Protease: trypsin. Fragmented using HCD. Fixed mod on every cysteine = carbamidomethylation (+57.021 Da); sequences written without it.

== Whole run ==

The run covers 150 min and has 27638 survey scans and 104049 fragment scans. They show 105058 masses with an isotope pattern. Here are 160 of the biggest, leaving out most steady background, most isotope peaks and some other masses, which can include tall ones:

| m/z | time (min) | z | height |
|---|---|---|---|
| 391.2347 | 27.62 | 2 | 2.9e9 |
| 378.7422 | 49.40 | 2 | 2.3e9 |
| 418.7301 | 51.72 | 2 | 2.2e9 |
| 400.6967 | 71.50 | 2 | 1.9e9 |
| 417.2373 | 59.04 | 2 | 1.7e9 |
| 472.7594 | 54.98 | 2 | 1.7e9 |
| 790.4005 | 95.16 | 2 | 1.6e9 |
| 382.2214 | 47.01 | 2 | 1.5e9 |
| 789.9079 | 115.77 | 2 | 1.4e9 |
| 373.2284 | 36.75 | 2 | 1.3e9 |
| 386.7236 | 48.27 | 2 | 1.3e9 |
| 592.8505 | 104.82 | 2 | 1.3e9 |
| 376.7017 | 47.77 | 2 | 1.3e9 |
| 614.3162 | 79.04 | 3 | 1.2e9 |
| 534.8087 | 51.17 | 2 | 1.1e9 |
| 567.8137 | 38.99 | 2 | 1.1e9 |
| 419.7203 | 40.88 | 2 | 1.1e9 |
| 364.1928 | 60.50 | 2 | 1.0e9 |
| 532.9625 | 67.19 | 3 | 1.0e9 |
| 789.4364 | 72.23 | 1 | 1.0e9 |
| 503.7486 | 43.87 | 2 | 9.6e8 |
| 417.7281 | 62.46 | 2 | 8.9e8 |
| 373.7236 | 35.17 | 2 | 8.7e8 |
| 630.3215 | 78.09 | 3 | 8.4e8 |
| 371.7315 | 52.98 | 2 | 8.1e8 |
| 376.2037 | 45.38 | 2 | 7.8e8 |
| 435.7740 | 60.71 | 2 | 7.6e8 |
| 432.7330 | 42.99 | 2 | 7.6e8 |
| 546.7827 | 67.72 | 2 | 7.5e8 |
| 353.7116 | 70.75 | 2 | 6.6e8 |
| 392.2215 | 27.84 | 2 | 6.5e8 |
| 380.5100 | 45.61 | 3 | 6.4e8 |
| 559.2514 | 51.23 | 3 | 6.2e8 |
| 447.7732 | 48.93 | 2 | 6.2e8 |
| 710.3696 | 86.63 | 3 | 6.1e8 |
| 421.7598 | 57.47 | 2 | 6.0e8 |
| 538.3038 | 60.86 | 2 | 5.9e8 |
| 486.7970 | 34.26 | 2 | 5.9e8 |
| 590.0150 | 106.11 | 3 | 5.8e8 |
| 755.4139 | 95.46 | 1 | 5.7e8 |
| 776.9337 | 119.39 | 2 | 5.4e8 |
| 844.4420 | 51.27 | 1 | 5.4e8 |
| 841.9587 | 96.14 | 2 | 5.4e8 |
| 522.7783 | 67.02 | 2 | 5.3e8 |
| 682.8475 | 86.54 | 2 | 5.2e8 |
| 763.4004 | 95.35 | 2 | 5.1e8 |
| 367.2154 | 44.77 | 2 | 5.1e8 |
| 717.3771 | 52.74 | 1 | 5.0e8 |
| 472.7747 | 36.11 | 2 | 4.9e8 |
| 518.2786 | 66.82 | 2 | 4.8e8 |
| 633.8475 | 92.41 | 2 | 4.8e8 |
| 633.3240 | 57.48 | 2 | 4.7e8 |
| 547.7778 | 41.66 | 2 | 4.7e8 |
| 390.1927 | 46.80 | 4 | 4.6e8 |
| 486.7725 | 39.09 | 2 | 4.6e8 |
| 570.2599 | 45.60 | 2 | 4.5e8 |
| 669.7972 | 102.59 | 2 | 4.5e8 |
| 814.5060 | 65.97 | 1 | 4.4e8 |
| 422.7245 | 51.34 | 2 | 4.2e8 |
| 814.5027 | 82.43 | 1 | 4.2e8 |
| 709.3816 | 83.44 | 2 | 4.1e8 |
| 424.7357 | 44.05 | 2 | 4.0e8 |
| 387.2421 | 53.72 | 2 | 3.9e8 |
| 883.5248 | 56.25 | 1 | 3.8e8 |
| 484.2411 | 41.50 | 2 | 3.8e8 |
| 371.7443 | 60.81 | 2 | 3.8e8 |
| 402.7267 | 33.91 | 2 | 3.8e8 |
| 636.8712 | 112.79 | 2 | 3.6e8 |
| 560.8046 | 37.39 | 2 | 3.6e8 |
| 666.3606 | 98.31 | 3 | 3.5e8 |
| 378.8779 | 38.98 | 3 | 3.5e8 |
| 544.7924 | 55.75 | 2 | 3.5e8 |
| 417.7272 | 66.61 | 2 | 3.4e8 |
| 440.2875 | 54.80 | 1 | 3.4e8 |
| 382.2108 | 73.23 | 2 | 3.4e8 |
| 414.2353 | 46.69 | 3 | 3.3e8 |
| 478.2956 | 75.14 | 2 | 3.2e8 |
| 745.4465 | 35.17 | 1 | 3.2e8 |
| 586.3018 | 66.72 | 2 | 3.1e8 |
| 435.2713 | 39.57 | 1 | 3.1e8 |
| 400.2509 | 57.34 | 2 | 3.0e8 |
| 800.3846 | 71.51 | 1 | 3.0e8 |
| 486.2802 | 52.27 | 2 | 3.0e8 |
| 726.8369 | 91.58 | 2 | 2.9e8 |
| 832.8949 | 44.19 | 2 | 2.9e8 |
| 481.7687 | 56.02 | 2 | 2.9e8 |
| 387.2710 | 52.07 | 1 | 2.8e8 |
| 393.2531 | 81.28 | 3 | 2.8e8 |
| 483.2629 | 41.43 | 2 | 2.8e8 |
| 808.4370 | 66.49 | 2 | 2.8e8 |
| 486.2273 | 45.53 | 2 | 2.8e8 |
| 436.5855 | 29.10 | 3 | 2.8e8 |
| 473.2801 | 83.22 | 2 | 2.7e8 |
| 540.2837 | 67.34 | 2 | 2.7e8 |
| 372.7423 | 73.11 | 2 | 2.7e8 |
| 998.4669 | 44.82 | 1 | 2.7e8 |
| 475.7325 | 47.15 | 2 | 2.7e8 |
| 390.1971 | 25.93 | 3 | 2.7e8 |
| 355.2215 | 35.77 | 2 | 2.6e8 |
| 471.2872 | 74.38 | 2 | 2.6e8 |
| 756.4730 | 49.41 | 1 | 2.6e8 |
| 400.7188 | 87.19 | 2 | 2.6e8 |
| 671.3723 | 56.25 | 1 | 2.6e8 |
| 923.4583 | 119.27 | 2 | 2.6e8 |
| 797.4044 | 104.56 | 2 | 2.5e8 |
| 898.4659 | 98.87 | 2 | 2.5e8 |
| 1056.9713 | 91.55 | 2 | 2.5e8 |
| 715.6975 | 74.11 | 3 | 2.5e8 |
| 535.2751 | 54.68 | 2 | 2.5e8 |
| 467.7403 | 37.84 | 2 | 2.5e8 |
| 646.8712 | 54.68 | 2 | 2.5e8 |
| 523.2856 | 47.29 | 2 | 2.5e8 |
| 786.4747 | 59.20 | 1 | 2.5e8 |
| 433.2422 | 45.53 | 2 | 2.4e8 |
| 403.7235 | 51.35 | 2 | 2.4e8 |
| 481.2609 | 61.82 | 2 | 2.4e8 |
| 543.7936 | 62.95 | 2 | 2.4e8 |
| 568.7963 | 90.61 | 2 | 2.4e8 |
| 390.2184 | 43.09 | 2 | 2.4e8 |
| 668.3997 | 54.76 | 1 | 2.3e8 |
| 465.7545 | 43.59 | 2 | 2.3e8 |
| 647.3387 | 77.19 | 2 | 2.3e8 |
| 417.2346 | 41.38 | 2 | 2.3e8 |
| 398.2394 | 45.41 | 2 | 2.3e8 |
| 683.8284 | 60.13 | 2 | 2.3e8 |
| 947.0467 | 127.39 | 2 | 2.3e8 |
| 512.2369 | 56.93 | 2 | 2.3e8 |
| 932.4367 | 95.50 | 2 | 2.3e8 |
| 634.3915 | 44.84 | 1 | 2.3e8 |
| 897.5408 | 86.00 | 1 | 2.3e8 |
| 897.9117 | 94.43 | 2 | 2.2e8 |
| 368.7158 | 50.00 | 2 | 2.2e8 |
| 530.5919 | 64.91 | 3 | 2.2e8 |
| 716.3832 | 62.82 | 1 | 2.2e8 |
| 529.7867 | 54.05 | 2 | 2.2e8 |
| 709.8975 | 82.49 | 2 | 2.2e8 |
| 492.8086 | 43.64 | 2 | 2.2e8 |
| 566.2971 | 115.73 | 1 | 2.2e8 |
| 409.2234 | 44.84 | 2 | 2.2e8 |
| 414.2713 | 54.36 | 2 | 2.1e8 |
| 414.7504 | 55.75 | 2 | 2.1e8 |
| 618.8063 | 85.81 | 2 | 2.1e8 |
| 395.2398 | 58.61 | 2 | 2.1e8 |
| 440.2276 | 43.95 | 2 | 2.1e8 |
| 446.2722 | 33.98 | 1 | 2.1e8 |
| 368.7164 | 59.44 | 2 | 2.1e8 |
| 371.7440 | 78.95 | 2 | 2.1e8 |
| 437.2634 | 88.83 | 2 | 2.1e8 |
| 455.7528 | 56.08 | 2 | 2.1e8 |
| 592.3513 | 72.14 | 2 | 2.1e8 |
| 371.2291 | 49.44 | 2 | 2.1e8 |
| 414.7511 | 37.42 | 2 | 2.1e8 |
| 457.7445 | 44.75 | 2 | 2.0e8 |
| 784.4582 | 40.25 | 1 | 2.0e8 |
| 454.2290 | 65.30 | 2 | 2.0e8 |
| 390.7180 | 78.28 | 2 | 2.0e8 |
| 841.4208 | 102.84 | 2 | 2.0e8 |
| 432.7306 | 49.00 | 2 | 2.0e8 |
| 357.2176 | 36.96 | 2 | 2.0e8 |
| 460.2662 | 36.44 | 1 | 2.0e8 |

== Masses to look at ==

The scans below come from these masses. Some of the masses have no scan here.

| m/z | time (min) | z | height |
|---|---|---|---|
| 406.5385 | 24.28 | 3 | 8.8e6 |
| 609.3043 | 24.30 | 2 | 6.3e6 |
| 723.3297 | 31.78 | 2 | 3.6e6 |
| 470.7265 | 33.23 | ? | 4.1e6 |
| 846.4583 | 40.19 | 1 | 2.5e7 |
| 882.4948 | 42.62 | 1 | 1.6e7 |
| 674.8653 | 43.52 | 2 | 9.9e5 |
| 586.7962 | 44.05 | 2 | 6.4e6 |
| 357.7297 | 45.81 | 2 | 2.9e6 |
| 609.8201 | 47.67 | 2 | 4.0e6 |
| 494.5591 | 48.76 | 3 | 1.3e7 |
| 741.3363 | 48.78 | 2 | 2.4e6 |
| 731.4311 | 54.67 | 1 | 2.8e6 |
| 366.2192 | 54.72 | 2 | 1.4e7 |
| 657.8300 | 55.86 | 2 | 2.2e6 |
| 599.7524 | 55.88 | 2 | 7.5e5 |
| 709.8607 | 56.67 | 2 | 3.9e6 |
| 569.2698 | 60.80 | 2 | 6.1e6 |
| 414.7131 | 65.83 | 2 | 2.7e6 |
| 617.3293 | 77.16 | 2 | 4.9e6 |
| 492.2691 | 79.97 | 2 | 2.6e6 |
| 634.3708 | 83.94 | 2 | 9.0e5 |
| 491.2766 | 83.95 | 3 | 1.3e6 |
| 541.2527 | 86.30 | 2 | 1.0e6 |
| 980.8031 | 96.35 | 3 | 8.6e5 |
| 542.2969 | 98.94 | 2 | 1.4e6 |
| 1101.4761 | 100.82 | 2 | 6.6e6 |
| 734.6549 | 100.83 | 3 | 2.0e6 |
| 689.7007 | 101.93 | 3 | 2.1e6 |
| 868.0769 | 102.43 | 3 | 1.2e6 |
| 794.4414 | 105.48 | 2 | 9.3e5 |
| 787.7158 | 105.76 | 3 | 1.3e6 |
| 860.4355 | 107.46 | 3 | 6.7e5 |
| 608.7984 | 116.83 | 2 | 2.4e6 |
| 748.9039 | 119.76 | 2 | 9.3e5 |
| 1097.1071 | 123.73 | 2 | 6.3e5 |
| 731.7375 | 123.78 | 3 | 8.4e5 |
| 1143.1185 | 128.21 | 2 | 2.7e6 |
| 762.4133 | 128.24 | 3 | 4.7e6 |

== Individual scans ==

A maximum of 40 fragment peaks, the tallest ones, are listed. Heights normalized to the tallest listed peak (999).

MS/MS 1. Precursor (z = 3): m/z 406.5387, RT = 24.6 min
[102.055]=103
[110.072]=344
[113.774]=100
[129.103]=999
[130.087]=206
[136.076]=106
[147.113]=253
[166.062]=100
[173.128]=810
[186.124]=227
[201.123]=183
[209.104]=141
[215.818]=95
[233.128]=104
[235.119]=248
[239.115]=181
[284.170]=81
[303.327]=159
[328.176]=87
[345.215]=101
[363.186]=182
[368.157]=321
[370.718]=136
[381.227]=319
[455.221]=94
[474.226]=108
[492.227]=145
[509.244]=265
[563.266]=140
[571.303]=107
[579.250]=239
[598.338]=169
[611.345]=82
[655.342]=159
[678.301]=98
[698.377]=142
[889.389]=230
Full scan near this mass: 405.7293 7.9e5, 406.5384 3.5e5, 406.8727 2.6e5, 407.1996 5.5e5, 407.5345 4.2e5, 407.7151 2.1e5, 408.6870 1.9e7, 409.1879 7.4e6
First choice: SLKPNDAESEK, secure, 99%
Interpreted peaks:
immonium E: 102.06
y1-H2O: 129.10
y1-NH3: 130.09
y1: 147.11
a2: 173.13
b2: 201.12
b6++: 328.18
y3: 363.19
internal KPND: 455.22
y4-H2O: 474.23
y4: 492.23
y9++: 509.24
y5: 563.27
b6: 655.34
y6: 678.30
y8: 889.39

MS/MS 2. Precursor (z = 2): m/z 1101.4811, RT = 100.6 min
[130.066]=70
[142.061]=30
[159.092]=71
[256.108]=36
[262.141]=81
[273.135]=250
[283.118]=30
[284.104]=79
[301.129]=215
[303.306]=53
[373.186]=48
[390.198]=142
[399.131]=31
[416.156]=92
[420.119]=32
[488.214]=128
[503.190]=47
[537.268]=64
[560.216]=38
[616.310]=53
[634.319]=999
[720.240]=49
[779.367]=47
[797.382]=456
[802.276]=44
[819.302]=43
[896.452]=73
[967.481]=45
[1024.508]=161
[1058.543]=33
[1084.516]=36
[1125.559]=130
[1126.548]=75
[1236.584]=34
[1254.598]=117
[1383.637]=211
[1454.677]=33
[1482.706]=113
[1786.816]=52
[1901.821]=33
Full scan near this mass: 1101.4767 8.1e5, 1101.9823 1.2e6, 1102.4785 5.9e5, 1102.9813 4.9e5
First choice: NWDSGCVEETGAVYPFGADK, secure, 99%
Interpreted peaks:
immonium W: 159.09
y2: 262.14
a2: 273.14
b2-H2O: 283.12
b2-NH3: 284.10
b2: 301.13
internal PFGA: 373.19
y4: 390.20
b3-NH3: 399.13
b3: 416.16
internal DSGC: 420.12
internal PFGAD: 488.21
b4: 503.19
y5: 537.27
b5: 560.22
y6-H2O: 616.31
y6: 634.32
b6: 720.24
y7-H2O: 779.37
y7: 797.38
b7-NH3: 802.28
b7: 819.30
y8: 896.45
y9: 967.48
y10: 1024.51
y11: 1125.56
y12-H2O: 1236.58
y12: 1254.60
y13: 1383.64
y14: 1482.71
y18: 1901.82

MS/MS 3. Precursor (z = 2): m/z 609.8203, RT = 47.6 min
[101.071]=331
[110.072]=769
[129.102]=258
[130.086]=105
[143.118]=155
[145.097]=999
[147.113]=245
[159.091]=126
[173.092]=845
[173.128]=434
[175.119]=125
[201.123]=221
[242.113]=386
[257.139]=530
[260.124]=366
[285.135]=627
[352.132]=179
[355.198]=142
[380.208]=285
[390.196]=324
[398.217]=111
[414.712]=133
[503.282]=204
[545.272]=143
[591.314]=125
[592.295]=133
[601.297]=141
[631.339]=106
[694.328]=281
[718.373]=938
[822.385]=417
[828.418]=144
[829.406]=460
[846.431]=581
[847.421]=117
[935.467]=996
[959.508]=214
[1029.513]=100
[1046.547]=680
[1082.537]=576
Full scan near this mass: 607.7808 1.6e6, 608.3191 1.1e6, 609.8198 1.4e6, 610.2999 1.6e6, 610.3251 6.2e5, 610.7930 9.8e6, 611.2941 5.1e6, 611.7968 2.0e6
First choice: TASLQSQLNEK, secure, 99%
Interpreted peaks:
immonium Q: 101.07
y1-H2O: 129.10
y1-NH3: 130.09
a2: 145.10
y1: 147.11
b2: 173.09
internal SL-CO: 173.13
internal SL: 201.12
b3-H2O: 242.11
b3: 260.12
b4-H2O: 355.20
y3: 390.20
y7-H2O++: 414.71
y4: 503.28
y5: 631.34
y6: 718.37
y7-H2O: 828.42
y7-NH3: 829.41
y7: 846.43
y8: 959.51
y9-NH3: 1029.51
y9: 1046.55

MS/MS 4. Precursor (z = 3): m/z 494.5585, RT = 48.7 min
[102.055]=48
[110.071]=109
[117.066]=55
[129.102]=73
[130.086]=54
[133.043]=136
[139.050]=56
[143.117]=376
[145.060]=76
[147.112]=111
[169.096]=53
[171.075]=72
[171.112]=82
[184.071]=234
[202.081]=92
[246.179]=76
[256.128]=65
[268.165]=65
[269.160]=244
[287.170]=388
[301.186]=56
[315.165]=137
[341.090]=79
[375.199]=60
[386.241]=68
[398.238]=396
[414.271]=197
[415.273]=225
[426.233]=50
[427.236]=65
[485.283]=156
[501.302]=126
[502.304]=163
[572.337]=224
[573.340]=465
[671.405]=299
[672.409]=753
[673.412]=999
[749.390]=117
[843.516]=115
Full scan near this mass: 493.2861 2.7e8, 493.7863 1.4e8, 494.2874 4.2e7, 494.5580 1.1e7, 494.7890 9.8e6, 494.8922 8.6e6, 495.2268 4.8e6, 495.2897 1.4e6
First choice: ESCNEIDVHPPGK, probable, 90%
Interpreted peaks:
a1: 102.06
immonium H: 110.07
y1-H2O: 129.10
y1-NH3: 130.09
immonium C(cam): 133.04
y1: 147.11
y3: 301.19
y7++: 375.20
y4: 398.24
y7: 749.39

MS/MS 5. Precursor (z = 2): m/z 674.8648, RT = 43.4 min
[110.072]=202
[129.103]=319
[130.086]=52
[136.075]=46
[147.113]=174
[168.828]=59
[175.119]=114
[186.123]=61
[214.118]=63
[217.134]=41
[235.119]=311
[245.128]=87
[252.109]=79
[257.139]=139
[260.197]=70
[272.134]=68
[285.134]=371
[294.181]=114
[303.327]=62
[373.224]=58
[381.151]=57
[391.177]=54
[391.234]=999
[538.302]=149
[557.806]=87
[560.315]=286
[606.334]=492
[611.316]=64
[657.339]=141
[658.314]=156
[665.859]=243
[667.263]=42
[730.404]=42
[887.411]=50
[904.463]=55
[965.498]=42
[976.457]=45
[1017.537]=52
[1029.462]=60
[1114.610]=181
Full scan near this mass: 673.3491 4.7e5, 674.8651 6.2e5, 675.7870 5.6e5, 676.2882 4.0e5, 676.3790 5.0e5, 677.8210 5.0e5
First choice: HPPISSPSNATLK, secure, 99%
Interpreted peaks:
immonium H: 110.07
y1-H2O: 129.10
y1-NH3: 130.09
y1: 147.11
b2: 235.12
y2: 260.20
y11++: 557.81
y12++: 606.33
parent-H2O++: 665.86
y7: 730.40
y9: 904.46
y11: 1114.61

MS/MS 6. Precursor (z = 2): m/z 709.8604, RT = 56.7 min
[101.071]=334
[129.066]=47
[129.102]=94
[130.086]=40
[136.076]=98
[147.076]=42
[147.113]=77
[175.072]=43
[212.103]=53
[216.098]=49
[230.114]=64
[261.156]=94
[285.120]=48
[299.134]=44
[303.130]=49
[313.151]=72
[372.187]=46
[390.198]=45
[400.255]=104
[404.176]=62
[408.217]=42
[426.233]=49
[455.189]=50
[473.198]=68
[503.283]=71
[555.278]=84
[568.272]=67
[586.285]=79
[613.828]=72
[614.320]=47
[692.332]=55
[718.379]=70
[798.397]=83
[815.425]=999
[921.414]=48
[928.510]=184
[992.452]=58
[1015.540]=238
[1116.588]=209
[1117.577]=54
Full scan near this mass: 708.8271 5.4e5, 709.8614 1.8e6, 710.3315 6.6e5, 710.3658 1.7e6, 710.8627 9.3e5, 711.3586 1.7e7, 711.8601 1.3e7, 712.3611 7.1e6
First choice: SSQTSLPSQLENK, secure, 99%
Interpreted peaks:
immonium Q: 101.07
y1-H2O: 129.10
y1-NH3: 130.09
a2: 147.08
y1: 147.11
b2: 175.07
internal QT-H2O: 212.10
internal SQ: 216.10
internal QT: 230.11
y2: 261.16
b3-H2O: 285.12
b3: 303.13
internal PSQ: 313.15
y3-H2O: 372.19
y3: 390.20
b4: 404.18
y7++: 408.22
internal LPSQ: 426.23
b5-H2O: 473.20
y4: 503.28
internal PSQLE: 555.28
b6-H2O: 586.29
y11-H2O++: 613.83
y5-NH3: 614.32
y6: 718.38
y7-NH3: 798.40
y7: 815.43
y8: 928.51
y9: 1015.54
y10: 1116.59

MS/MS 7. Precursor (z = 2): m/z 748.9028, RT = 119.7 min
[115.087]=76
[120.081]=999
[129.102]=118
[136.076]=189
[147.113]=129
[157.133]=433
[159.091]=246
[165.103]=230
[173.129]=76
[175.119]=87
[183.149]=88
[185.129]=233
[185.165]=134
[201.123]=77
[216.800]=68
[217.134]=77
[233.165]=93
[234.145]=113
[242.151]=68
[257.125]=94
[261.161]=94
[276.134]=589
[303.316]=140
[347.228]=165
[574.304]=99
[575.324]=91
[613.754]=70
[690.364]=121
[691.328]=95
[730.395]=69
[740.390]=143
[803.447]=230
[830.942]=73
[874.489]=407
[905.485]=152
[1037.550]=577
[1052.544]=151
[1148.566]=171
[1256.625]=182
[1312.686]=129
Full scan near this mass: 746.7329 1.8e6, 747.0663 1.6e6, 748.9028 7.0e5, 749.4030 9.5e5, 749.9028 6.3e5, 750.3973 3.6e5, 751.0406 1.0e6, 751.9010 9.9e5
First choice: AIFQYALDDIISK, secure, 99%
Interpreted peaks:
immonium F: 120.08
y1-H2O: 129.10
immonium Y: 136.08
y1: 147.11
a2: 157.13
internal IS-CO: 173.13
b2: 185.13
internal IS: 201.12
internal IF-CO: 233.17
y2: 234.15
internal IF: 261.16
internal FQ: 276.13
y3: 347.23
y10-H2O++: 574.30
y6: 690.36
parent-NH3++: 740.39
y7: 803.45
y8: 874.49
y9: 1037.55
y10-NH3: 1148.57
y11: 1312.69

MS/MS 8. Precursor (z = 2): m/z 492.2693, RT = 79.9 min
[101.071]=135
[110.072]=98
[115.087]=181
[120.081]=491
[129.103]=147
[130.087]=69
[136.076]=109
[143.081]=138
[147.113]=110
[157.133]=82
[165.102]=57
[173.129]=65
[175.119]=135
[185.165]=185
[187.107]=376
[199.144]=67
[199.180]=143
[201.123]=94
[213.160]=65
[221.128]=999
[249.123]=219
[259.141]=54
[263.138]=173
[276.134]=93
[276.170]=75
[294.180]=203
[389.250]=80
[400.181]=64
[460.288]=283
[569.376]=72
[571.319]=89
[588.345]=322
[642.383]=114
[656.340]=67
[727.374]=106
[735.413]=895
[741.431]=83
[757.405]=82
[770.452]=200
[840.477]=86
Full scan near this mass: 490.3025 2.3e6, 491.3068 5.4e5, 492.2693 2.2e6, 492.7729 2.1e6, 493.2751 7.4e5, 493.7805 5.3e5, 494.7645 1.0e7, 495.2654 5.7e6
First choice: TFFQAITR, secure, 99%
Interpreted peaks:
immonium Q: 101.07
immonium F: 120.08
y1: 175.12
a2: 221.13
b2: 249.12
y2-NH3: 259.14
internal FQ: 276.13
y2: 276.17
y3: 389.25
y4: 460.29
y5-NH3: 571.32
y5: 588.35
y6: 735.41

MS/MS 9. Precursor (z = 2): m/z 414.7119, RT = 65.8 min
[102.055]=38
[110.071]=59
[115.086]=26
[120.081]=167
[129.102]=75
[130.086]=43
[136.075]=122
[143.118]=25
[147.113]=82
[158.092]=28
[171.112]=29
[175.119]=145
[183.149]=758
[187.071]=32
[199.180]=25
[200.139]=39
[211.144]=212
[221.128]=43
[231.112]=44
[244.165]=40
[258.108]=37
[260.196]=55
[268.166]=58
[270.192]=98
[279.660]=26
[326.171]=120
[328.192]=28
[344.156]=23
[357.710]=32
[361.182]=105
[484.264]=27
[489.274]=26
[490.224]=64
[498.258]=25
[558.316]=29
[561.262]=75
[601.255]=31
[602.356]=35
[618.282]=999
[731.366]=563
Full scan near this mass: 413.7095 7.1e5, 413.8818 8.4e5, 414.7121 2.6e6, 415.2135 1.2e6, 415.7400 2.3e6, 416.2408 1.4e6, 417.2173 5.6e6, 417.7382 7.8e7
First choice: PLGAEGER, secure, 99%
Interpreted peaks:
immonium E: 102.06
internal LG-CO: 143.12
y1-NH3: 158.09
internal LG: 171.11
y1: 175.12
a2: 183.15
internal EG: 187.07
b2: 211.14
internal GAE: 258.11
b3: 268.17
y3-NH3: 344.16
y3: 361.18
y4: 490.22
y5: 561.26
y6-NH3: 601.26
y6: 618.28
y7: 731.37

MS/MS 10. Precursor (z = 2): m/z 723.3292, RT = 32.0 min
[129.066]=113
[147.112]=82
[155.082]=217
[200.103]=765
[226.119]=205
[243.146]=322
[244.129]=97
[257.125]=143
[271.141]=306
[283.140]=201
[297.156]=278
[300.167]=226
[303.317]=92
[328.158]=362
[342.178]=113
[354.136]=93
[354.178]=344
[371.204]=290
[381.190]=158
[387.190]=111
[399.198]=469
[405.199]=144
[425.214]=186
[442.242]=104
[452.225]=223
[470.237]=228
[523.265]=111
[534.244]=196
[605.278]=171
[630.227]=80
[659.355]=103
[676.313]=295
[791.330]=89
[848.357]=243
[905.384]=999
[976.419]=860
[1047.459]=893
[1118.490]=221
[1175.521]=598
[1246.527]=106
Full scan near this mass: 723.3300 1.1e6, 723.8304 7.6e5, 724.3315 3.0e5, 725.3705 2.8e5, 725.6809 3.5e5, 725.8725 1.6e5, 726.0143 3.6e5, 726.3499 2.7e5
First choice: AGAAGAAAGGDAAEEEK, secure, 99%
Interpreted peaks:
b2: 129.07
y1: 147.11
b3: 200.10
a4: 243.15
internal GAAG: 257.13
b4: 271.14
a5: 300.17
b5: 328.16
a6: 371.20
b6-H2O: 381.19
y3-H2O: 387.19
b6: 399.20
y3: 405.20
a7: 442.24
b7-H2O: 452.23
b7: 470.24
b8-H2O: 523.27
y4: 534.24
y5: 605.28
y6: 676.31
y7: 791.33
y8: 848.36
y9: 905.38
y10: 976.42
y11: 1047.46
y12: 1118.49
y13: 1175.52

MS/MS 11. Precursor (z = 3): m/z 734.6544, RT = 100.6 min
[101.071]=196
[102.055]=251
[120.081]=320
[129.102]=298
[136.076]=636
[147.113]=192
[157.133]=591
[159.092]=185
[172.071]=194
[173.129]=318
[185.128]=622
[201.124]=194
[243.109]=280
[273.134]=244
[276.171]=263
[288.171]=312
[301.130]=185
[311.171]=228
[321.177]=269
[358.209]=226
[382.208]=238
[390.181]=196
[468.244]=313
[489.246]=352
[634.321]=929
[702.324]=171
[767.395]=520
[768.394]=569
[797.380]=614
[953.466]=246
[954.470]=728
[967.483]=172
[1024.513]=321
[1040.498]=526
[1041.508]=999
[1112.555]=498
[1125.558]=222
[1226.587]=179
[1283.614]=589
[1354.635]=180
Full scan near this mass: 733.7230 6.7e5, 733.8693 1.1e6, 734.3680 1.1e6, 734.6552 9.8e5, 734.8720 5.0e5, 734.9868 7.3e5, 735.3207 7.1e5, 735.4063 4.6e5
The same neutral mass as scan 2, at another charge and at about the same time. Recurring here: scan 2's b2, y6, y7, y9, y10 and y11.
First choice: NWDSGCVEETGAVYPFGADK, probable, 90%
Interpreted peaks:
immonium E: 102.06
immonium F: 120.08
y1-H2O: 129.10
immonium Y: 136.08
y1: 147.11
immonium W: 159.09
a2: 273.13
b2: 301.13
y6: 634.32
y7: 797.38
y9: 967.48
y10: 1024.51
y11: 1125.56

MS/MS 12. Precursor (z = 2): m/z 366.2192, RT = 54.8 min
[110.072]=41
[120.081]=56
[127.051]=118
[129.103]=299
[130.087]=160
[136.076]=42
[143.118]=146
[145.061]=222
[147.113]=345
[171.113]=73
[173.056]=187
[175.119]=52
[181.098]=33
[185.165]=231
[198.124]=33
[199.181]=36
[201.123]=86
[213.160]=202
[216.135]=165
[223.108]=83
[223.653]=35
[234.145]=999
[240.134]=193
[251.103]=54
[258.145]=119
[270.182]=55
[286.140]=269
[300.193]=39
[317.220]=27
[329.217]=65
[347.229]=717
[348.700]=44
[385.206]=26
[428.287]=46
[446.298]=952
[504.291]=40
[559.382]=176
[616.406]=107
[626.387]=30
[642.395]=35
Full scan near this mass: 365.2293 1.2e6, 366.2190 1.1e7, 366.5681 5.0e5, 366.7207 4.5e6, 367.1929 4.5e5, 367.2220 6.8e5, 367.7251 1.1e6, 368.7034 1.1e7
First choice: DGLVLSK, secure, 99%
Interpreted peaks:
y1-H2O: 129.10
y1-NH3: 130.09
internal GL-CO: 143.12
a2: 145.06
y1: 147.11
internal GL: 171.11
b2: 173.06
internal LV-CO: 185.17
internal LS: 201.12
internal LV: 213.16
y2-H2O: 216.14
y4++: 223.65
y2: 234.15
a3: 258.15
internal GLV: 270.18
b3: 286.14
y6-NH3++: 300.19
y3-H2O: 329.22
y3: 347.23
b4: 385.21
y4-H2O: 428.29
y4: 446.30
y5: 559.38
y6: 616.41

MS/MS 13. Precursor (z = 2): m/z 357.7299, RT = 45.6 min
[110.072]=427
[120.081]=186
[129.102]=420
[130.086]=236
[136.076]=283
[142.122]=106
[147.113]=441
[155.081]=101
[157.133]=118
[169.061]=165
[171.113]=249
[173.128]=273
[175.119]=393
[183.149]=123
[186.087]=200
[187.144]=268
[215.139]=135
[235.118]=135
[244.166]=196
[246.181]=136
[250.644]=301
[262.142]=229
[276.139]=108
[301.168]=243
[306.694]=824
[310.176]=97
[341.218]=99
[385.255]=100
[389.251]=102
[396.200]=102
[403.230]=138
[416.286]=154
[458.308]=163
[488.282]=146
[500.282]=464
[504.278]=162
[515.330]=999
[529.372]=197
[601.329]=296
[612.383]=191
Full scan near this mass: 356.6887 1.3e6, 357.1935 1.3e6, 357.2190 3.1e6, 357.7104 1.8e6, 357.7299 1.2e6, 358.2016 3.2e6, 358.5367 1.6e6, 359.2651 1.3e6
First choice: GQLGIVK, favoured, 75%
Interpreted peaks:
y1-H2O: 129.10
y1-NH3: 130.09
y1: 147.11
b2-NH3: 169.06
b2: 186.09
y2: 246.18
y4: 416.29
y5: 529.37

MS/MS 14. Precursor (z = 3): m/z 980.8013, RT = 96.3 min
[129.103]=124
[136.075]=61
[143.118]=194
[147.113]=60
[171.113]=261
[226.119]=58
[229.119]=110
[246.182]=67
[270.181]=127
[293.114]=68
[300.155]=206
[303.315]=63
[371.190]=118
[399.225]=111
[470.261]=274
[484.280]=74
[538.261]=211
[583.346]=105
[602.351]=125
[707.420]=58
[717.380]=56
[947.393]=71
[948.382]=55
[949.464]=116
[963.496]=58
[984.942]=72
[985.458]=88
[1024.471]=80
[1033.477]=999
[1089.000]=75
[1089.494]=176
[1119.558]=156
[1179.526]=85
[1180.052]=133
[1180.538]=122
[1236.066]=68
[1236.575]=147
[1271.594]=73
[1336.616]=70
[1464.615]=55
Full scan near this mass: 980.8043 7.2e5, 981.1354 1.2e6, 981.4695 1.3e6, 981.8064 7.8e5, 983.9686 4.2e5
First choice: AVVEAIYEPPQHDEQDGLTMDVEQVK, secure, 99%
Interpreted peaks:
y1-H2O: 129.10
immonium Y: 136.08
a2: 143.12
y1: 147.11
b2: 171.11
internal PQ: 226.12
internal VE: 229.12
y2: 246.18
b3: 270.18
internal YE: 293.11
internal VEA: 300.16
b4: 399.23
b5: 470.26
b6: 583.35
y5: 602.35
y6: 717.38
y8: 949.46
y17++: 984.94
y18-H2O++: 1024.47
y18++: 1033.48
y19-H2O++: 1089.00
y19-NH3++: 1089.49
y10: 1119.56
y20++: 1179.53
y21++: 1236.07
y21++ isotope: 1236.58
y22++: 1271.59

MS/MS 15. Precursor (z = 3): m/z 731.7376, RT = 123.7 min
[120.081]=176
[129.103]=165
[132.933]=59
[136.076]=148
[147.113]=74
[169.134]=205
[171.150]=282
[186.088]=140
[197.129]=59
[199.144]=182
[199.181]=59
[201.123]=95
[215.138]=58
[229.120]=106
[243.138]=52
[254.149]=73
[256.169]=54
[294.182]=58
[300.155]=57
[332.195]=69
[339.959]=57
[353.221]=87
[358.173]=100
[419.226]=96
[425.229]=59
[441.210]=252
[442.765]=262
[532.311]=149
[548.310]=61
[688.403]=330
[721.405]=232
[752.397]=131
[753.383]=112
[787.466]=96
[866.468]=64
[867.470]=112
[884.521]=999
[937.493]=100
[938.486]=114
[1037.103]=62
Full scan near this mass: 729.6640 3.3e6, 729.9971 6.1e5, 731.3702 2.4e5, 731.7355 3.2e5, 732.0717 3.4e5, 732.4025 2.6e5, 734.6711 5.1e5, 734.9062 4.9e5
First choice: VVYSGVFPPYTVPVGVLSGQK, probable, 90%
Interpreted peaks:
immonium F: 120.08
y1-H2O: 129.10
immonium Y: 136.08
y1: 147.11
internal VP-CO: 169.13
a2: 171.15
internal GQ: 186.09
internal VP: 197.13
b2: 199.14
internal TV: 201.12
internal PVG: 254.15
y3: 332.20
internal VPVG: 353.22
y4: 419.23
y9++: 442.77
y5: 532.31
y7: 688.40
y14++: 721.41
b7: 752.40
y8: 787.47
y9: 884.52

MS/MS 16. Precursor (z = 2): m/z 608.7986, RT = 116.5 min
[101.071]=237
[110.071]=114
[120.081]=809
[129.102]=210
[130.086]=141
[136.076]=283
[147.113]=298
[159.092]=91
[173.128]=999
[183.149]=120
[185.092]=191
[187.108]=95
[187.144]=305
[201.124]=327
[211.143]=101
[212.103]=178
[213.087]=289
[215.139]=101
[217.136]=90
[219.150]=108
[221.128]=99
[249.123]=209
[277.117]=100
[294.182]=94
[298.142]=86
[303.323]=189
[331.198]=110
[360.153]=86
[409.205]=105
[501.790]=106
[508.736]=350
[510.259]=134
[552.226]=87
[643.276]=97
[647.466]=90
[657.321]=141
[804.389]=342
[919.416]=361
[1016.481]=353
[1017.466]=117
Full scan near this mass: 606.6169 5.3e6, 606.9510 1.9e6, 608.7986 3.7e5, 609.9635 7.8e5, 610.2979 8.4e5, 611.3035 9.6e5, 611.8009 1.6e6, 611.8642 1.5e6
First choice: SLPDFFTFDK, secure, 99%
Interpreted peaks:
immonium F: 120.08
y1-H2O: 129.10
y1-NH3: 130.09
y1: 147.11
a2: 173.13
internal LP-CO: 183.15
internal PD-CO: 185.09
b2: 201.12
internal LP: 211.14
internal PD: 213.09
internal FT-CO: 221.13
internal FT: 249.12
internal PDF: 360.15
y3: 409.21
y8++: 508.74
y4: 510.26
y5: 657.32
y6: 804.39
y7: 919.42
y8: 1016.48

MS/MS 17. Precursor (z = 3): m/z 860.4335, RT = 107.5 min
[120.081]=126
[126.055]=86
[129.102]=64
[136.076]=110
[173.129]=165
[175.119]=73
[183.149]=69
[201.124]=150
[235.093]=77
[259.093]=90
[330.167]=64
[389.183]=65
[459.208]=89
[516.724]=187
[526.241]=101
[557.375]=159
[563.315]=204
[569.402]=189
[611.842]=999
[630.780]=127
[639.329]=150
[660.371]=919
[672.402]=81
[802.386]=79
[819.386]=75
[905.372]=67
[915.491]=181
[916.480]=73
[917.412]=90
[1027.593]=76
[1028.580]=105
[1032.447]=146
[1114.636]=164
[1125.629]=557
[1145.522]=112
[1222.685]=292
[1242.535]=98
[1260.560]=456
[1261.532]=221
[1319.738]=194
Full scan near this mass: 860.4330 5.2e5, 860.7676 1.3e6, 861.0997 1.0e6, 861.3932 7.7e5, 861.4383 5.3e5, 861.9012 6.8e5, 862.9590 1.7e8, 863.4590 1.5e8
First choice: PYQHLYDDIDPPPLNEDGLIVR, secure, 99%
Interpreted peaks:
immonium Y: 136.08
y1: 175.12
b3: 389.18
b7++: 459.21
b8++: 516.72
b4: 526.24
y5: 557.38
y10++: 563.32
y11++: 611.84
b10++: 630.78
b5: 639.33
y12++: 660.37
y6: 672.40
b6: 802.39
y8: 915.49
b7: 917.41
y9: 1028.58
b8: 1032.45
y10: 1125.63
b9: 1145.52
y11: 1222.69
b10-H2O: 1242.54
b10: 1260.56
y12: 1319.74

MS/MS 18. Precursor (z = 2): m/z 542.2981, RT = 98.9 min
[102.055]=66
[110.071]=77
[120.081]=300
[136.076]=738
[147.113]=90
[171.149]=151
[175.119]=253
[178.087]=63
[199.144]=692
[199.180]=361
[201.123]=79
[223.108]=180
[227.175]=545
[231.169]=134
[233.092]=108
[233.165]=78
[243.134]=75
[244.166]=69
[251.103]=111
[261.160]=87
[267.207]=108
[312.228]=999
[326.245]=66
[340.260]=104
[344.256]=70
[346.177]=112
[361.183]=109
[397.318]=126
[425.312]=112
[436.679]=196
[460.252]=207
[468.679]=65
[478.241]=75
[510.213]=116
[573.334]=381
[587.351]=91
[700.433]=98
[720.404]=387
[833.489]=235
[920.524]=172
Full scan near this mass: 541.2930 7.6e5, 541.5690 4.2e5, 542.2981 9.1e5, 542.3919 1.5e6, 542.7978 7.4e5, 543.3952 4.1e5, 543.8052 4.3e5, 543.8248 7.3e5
First choice: YSLFLVADR, secure, 99%
Interpreted peaks:
immonium F: 120.08
immonium Y: 136.08
y1: 175.12
internal SL: 201.12
a2: 223.11
b2-H2O: 233.09
internal LF-CO: 233.17
b2: 251.10
internal LF: 261.16
b3-H2O: 346.18
y3: 361.18
y4: 460.25
y5: 573.33
y6: 720.40
y7: 833.49
y8: 920.52

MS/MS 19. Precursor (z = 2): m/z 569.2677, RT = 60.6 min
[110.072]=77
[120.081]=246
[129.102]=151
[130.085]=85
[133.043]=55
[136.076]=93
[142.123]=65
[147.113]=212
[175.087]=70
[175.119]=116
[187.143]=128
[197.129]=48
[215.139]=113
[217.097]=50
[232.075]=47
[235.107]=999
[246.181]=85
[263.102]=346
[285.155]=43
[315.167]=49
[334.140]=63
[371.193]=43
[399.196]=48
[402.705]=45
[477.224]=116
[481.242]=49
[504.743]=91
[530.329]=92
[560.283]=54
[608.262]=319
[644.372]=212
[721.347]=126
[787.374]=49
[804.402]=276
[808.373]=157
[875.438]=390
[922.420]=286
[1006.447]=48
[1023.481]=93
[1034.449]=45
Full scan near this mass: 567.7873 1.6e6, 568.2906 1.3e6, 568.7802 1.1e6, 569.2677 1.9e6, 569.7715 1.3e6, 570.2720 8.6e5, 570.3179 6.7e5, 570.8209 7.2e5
First choice: DFACNGNIVK, probable, 90%
Interpreted peaks:
immonium F: 120.08
y1-H2O: 129.10
y1-NH3: 130.09
immonium C(cam): 133.04
y1: 147.11
internal AC: 232.08
a2: 235.11
y2: 246.18
b2: 263.10
internal GNI: 285.16
b3: 334.14
internal NGNI: 399.20
y7++: 402.71
y5: 530.33
y6: 644.37
y7-NH3: 787.37
y7: 804.40
y8: 875.44

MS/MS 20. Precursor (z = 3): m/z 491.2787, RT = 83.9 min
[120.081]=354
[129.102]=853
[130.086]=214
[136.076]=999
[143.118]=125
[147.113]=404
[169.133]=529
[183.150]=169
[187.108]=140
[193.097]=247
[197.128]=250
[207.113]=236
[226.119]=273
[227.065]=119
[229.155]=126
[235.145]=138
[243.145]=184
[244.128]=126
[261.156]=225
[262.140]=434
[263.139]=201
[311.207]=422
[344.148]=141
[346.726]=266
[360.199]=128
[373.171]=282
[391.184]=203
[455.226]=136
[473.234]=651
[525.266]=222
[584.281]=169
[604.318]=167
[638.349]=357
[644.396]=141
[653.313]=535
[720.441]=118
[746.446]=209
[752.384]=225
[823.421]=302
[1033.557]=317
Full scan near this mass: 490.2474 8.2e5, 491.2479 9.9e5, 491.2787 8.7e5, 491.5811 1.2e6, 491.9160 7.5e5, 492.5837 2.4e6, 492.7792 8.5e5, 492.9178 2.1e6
First choice: PVNKPIAVYVEDK, secure, 99%
Interpreted peaks:
y1-H2O: 129.10
y1-NH3: 130.09
immonium Y: 136.08
y1: 147.11
a2: 169.13
b2: 197.13
internal VY-CO: 235.15
internal NK: 243.15
y2-H2O: 244.13
y2: 262.14
internal VY: 263.14
internal VED: 344.15
y3-H2O: 373.17
y3: 391.18
y11++: 638.35
y5: 653.31
b7: 720.44
y6: 752.38
y7: 823.42
y9: 1033.56

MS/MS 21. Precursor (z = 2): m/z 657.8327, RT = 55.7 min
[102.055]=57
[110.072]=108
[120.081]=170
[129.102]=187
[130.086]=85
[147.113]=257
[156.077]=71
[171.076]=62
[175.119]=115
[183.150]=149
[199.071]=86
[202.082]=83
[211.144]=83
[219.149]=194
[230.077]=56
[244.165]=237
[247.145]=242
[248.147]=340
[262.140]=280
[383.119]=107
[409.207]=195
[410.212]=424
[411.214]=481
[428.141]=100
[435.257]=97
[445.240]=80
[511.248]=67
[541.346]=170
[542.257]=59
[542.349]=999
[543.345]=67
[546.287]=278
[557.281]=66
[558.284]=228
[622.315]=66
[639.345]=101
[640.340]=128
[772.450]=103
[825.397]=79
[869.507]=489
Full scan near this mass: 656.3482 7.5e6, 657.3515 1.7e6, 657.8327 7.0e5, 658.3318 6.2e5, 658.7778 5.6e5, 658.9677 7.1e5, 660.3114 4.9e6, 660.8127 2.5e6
First choice: ESDNPILTSNPK, secure, 99%
Interpreted peaks:
a1: 102.06
y1-H2O: 129.10
y1-NH3: 130.09
y1: 147.11
b2-H2O: 199.07
y2: 244.17
b4-H2O: 428.14
y8++: 435.26
y4: 445.24
y5: 546.29
y7: 772.45
y8: 869.51

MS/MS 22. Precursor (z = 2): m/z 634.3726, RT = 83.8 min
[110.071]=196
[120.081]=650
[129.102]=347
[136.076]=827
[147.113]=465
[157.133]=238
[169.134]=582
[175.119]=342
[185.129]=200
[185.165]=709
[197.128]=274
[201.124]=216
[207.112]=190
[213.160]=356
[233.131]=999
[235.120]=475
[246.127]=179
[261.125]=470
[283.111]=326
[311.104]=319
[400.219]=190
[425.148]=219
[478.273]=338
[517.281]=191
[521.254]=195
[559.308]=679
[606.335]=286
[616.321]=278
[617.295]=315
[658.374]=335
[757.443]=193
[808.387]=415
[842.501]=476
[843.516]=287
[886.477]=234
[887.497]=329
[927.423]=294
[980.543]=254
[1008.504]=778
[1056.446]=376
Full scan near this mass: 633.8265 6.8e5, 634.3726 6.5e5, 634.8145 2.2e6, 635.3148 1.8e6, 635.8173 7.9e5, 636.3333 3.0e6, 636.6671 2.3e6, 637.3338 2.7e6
First choice: ALPVALANVTGNK, uncertain, 50%
Interpreted peaks:
y1-H2O: 129.10
y1: 147.11
a2: 157.13
b2: 185.13
y8-NH3++: 400.22
y9: 887.50

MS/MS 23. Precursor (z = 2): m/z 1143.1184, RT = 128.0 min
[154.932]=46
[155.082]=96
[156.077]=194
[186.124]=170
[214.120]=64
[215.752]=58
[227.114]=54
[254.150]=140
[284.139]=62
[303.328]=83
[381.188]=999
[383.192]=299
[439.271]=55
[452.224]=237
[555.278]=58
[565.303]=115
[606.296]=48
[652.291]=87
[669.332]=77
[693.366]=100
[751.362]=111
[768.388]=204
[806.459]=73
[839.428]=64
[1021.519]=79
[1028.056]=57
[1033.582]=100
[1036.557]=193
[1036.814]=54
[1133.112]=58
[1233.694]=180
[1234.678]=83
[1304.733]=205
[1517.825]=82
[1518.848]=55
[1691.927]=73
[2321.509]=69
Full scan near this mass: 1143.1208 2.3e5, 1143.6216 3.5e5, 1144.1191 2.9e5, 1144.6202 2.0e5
First choice: NVPGVETANVASLNLLQLAPGAH, secure, 99%
Interpreted peaks:
internal PG: 155.08
y1: 156.08
a2: 186.12
b2: 214.12
y2: 227.11
internal VPG: 254.15
y3: 284.14
y4: 381.19
internal PGVE: 383.19
y5: 452.22
internal PGVETA: 555.28
y6: 565.30
y7: 693.37
b8-NH3: 751.36
b8: 768.39
y8: 806.46
y21-NH3++: 1028.06
y10: 1033.58
y21++: 1036.56
y12: 1233.69
y13: 1304.73
y15: 1517.83

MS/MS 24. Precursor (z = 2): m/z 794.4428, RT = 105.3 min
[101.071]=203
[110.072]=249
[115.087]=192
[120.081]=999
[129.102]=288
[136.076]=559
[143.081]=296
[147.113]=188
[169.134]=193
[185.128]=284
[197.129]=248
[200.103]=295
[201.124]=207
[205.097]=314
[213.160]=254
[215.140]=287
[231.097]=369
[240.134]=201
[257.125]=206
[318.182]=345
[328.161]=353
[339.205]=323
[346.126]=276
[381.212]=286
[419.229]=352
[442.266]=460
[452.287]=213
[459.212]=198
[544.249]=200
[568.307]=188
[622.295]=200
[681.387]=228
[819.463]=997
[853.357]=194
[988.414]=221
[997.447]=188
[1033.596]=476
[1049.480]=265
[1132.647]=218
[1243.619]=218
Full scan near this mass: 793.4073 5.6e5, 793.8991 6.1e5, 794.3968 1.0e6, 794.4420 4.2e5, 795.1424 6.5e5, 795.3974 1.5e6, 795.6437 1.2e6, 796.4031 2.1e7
First choice: AQQQVTIPELVSFK, secure, 99%
Interpreted peaks:
immonium Q: 101.07
immonium F: 120.08
y1-H2O: 129.10
y1: 147.11
b2: 200.10
b3: 328.16
y3: 381.21
internal QVTI: 442.27
y7: 819.46
y9: 1033.60
y10: 1132.65

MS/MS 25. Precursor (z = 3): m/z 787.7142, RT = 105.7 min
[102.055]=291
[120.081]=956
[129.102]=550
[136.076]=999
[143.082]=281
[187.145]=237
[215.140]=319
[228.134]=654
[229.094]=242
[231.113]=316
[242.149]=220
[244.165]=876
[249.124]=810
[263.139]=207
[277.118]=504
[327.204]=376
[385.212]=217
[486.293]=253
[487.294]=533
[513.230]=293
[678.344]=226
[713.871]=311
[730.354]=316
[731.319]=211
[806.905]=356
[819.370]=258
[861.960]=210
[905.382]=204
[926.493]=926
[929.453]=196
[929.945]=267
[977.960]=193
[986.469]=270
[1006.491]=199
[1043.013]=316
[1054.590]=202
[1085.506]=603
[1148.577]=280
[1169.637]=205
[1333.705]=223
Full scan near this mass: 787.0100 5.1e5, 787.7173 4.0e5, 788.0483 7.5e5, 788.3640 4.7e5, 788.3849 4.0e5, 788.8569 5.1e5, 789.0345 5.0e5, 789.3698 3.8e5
First choice: EFINNMWAWDKPVSVNGEPK, secure, 99%
Interpreted peaks:
a1: 102.06
immonium F: 120.08
y1-H2O: 129.10
internal IN: 228.13
internal NN: 229.09
y2: 244.17
a2: 249.12
b2: 277.12
y12++: 678.34
y13++: 713.87
b6-H2O: 731.32
y14++: 806.91
y9: 926.49
y16++: 929.45
y17-NH3++: 977.96
y17++: 986.47
y18++: 1043.01
y10: 1054.59

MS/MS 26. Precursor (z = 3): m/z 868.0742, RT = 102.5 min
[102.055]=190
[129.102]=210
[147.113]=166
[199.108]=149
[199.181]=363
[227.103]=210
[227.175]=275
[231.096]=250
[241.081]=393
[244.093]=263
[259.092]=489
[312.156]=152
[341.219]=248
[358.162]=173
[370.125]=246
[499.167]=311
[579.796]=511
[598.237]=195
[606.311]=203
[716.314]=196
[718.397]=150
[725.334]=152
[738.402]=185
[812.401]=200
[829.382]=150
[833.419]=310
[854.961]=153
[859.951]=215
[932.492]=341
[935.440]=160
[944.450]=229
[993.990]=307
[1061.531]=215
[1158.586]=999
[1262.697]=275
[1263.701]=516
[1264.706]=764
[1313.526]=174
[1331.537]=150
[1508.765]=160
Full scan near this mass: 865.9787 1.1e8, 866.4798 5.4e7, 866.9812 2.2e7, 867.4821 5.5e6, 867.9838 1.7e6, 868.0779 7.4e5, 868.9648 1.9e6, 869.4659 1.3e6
First choice: EEEEVVEEDKDLPEVDLEELSK, probable, 90%
Interpreted peaks:
a1: 102.06
y1-H2O: 129.10
y1: 147.11
internal PE-CO: 199.11
internal PE: 227.10
a2: 231.10
b2-H2O: 241.08
b2: 259.09
internal EEV: 358.16
b3-H2O: 370.13
b4-H2O: 499.17
y10++: 579.80
b5-H2O: 598.24
y6: 718.40
y7: 833.42
y8: 932.49
y16-H2O++: 935.44
y16++: 944.45
y17++: 993.99
y9: 1061.53
y10: 1158.59
b11-H2O: 1313.53
b11: 1331.54

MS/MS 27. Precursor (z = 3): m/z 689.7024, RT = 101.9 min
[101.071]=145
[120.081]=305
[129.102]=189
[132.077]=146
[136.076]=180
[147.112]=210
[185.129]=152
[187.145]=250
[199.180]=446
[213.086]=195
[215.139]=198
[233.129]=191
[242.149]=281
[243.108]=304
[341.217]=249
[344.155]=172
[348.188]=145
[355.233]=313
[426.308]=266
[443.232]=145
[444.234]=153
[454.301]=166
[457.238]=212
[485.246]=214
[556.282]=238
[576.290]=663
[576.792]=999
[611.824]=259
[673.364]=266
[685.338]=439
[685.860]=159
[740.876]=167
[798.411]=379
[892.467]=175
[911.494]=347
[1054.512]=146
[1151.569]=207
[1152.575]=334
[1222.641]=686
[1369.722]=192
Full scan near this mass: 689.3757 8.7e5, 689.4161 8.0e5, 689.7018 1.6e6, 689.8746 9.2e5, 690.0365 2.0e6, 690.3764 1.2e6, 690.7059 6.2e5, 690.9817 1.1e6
First choice: ITNQLQFPDVLLEAHSNK, secure, 99%
Interpreted peaks:
immonium Q: 101.07
immonium F: 120.08
y1-H2O: 129.10
y1: 147.11
a2: 187.15
b2: 215.14
internal TNQ: 344.16
y3: 348.19
b4: 457.24
y4: 485.25
y5: 556.28
y11++: 611.82
y13-NH3++: 740.88
y7: 798.41
y8: 911.49
y11: 1222.64
y12: 1369.72

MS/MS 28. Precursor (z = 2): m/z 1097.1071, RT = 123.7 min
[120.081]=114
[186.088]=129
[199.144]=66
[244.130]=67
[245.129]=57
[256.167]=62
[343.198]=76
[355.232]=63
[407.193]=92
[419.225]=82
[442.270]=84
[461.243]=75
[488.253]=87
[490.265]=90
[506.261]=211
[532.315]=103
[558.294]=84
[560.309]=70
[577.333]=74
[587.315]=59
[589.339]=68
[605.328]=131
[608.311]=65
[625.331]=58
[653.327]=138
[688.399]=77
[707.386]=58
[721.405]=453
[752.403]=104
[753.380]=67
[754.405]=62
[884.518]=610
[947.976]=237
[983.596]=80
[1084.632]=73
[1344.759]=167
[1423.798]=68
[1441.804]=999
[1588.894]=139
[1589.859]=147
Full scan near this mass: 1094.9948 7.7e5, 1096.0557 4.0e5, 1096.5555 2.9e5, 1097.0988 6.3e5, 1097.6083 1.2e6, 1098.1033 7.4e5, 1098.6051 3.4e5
Same neutral mass as scan 15, at another charge and at about the same time. The peaks in common include that scan's b2, b7, y4, y5, y7, y9 and y14++.
First choice: VVYSGVFPPYTVPVGVLSGQK, secure, 99%
Interpreted peaks:
immonium F: 120.08
internal GQ: 186.09
b2: 199.14
internal SGV: 244.13
internal FP: 245.13
internal VGV: 256.17
internal VYSG: 407.19
y4: 419.23
internal PYTV: 461.24
b5-H2O: 488.25
b5: 506.26
y5: 532.32
internal PPYTV: 558.29
a6: 577.33
b6-H2O: 587.32
b6: 605.33
y7: 688.40
y14++: 721.41
b7: 752.40
y9: 884.52
y10: 983.60
y11: 1084.63
y13: 1344.76
y14-H2O: 1423.80
y14: 1441.80
y15: 1588.89

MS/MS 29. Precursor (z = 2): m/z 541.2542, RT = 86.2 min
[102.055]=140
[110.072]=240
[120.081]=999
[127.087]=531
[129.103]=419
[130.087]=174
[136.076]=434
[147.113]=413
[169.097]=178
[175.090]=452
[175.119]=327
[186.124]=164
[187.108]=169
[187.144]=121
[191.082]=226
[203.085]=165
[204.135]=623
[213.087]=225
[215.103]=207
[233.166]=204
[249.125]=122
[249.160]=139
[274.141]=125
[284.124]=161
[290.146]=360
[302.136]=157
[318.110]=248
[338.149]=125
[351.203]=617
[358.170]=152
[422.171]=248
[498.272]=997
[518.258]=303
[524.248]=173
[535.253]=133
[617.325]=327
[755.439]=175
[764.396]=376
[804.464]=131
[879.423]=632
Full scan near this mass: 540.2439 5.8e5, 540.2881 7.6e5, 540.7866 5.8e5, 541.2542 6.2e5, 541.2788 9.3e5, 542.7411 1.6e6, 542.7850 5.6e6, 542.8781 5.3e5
First choice: AMDFVLDDR, secure, 99%
Interpreted peaks:
immonium F: 120.08
a2: 175.09
y1: 175.12
b2: 203.09
y2: 290.15
b3: 318.11
y4: 518.26
y5: 617.33
y6: 764.40
y7: 879.42

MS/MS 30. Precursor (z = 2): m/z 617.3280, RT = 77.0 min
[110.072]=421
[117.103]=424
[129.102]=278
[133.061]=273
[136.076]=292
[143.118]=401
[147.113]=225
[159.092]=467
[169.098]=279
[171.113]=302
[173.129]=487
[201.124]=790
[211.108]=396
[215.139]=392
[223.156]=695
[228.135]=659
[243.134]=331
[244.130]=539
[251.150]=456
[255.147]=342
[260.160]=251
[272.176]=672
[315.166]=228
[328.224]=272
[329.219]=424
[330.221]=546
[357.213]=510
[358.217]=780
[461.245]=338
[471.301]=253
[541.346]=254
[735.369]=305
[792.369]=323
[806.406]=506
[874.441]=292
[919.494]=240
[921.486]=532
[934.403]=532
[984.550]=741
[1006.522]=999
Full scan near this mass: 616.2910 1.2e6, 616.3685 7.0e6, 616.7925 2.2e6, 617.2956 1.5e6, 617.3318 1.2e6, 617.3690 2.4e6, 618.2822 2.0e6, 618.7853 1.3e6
First choice: VQSLALDCLSK, secure, 99%
Interpreted peaks:
y1-H2O: 129.10
y1: 147.11
b2-NH3: 211.11
b2: 228.14
b3: 315.17
y3-H2O: 329.22
y6: 735.37
y7: 806.41
y8: 919.49
y9: 1006.52

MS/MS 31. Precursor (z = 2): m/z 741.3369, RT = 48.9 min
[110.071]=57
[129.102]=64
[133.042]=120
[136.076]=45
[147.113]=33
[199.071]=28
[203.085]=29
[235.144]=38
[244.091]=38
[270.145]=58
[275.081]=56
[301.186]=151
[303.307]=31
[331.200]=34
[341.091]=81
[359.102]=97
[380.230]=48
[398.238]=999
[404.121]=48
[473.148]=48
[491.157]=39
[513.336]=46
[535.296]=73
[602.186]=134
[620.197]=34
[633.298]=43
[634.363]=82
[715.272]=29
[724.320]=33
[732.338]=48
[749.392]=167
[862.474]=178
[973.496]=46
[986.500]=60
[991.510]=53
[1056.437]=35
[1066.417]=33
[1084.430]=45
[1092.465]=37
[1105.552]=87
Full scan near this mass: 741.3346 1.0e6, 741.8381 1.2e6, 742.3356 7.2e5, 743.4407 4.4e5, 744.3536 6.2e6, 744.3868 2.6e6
Same neutral mass as scan 4, at another charge and at about the same time. Shared peaks include scan 4's y1, y3, y4 and y7.
First choice: ESCNEIDVHPPGK, secure, 99%
Interpreted peaks:
immonium H: 110.07
y1-H2O: 129.10
immonium C(cam): 133.04
y1: 147.11
b2-H2O: 199.07
internal NE: 244.09
internal CN: 275.08
y3: 301.19
b3-H2O: 359.10
y4-H2O: 380.23
y4: 398.24
internal CNE: 404.12
b4: 491.16
y5: 535.30
b5-H2O: 602.19
b5: 620.20
y11++: 633.30
y6: 634.36
b6-H2O: 715.27
y7: 749.39
y8: 862.47
y9: 991.51
a9: 1056.44
b9-H2O: 1066.42
b9: 1084.43
y10: 1105.55

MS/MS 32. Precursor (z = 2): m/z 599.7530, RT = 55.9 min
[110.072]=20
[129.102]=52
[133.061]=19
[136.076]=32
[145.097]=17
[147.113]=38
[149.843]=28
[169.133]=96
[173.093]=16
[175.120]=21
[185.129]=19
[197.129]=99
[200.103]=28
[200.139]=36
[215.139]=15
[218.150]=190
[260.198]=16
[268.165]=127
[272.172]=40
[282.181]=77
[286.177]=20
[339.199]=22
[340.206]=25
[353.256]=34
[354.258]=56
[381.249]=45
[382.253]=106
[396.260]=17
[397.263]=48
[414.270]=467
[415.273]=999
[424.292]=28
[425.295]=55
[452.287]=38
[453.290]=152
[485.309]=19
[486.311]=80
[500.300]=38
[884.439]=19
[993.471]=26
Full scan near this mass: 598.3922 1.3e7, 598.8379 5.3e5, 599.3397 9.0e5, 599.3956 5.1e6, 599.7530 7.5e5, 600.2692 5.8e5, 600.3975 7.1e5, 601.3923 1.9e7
First choice: DCNNM(+15.99)LYPR, probable, 90%
Interpreted peaks:
immonium Y: 136.08
y1: 175.12
y2: 272.17

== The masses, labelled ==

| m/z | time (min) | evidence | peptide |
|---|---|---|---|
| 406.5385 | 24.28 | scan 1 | SLKPNDAESEK |
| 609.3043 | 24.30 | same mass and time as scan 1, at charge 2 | SLKPNDAESEK |
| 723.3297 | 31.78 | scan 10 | AGAAGAAAGGDAAEEEK |
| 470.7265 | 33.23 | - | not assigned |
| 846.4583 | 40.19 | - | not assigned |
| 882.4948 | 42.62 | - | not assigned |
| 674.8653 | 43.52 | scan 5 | HPPISSPSNATLK |
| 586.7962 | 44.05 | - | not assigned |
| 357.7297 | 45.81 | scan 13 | GQLGIVK (uncertain) |
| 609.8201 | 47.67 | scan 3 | TASLQSQLNEK |
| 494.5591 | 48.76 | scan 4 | ESCNEIDVHPPGK |
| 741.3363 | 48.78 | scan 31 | ESCNEIDVHPPGK |
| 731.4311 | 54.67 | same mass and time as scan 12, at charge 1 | DGLVLSK |
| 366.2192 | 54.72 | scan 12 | DGLVLSK |
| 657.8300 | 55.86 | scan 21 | ESDNPILTSNPK |
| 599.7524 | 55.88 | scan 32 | DCNNM(+15.99)LYPR |
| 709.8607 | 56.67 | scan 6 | SSQTSLPSQLENK |
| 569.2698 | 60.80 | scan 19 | DFACNGNIVK |
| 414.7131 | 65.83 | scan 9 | PLGAEGER |
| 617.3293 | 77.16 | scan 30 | VQSLALDCLSK |
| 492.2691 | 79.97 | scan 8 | TFFQAITR |
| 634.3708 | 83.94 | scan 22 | ALPVALANVTGNK (only a guess) |
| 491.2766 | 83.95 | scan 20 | PVNKPIAVYVEDK |
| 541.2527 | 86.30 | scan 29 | AMDFVLDDR |
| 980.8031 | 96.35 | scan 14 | AVVEAIYEPPQHDEQDGLTMDVEQVK |
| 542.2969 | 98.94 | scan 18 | YSLFLVADR |
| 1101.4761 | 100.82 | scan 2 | NWDSGCVEETGAVYPFGADK |
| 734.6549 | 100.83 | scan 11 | NWDSGCVEETGAVYPFGADK |
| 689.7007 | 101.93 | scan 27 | ITNQLQFPDVLLEAHSNK |
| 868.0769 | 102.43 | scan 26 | EEEEVVEEDKDLPEVDLEELSK |
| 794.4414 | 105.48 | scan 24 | AQQQVTIPELVSFK |
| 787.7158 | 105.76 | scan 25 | EFINNMWAWDKPVSVNGEPK |
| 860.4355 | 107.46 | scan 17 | PYQHLYDDIDPPPLNEDGLIVR |
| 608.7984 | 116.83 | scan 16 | SLPDFFTFDK |
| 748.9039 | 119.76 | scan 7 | AIFQYALDDIISK |
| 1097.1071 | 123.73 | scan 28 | VVYSGVFPPYTVPVGVLSGQK |
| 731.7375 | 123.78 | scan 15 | VVYSGVFPPYTVPVGVLSGQK |
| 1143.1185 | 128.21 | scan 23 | NVPGVETANVASLNLLQLAPGAH |
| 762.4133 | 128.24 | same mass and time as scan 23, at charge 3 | NVPGVETANVASLNLLQLAPGAH |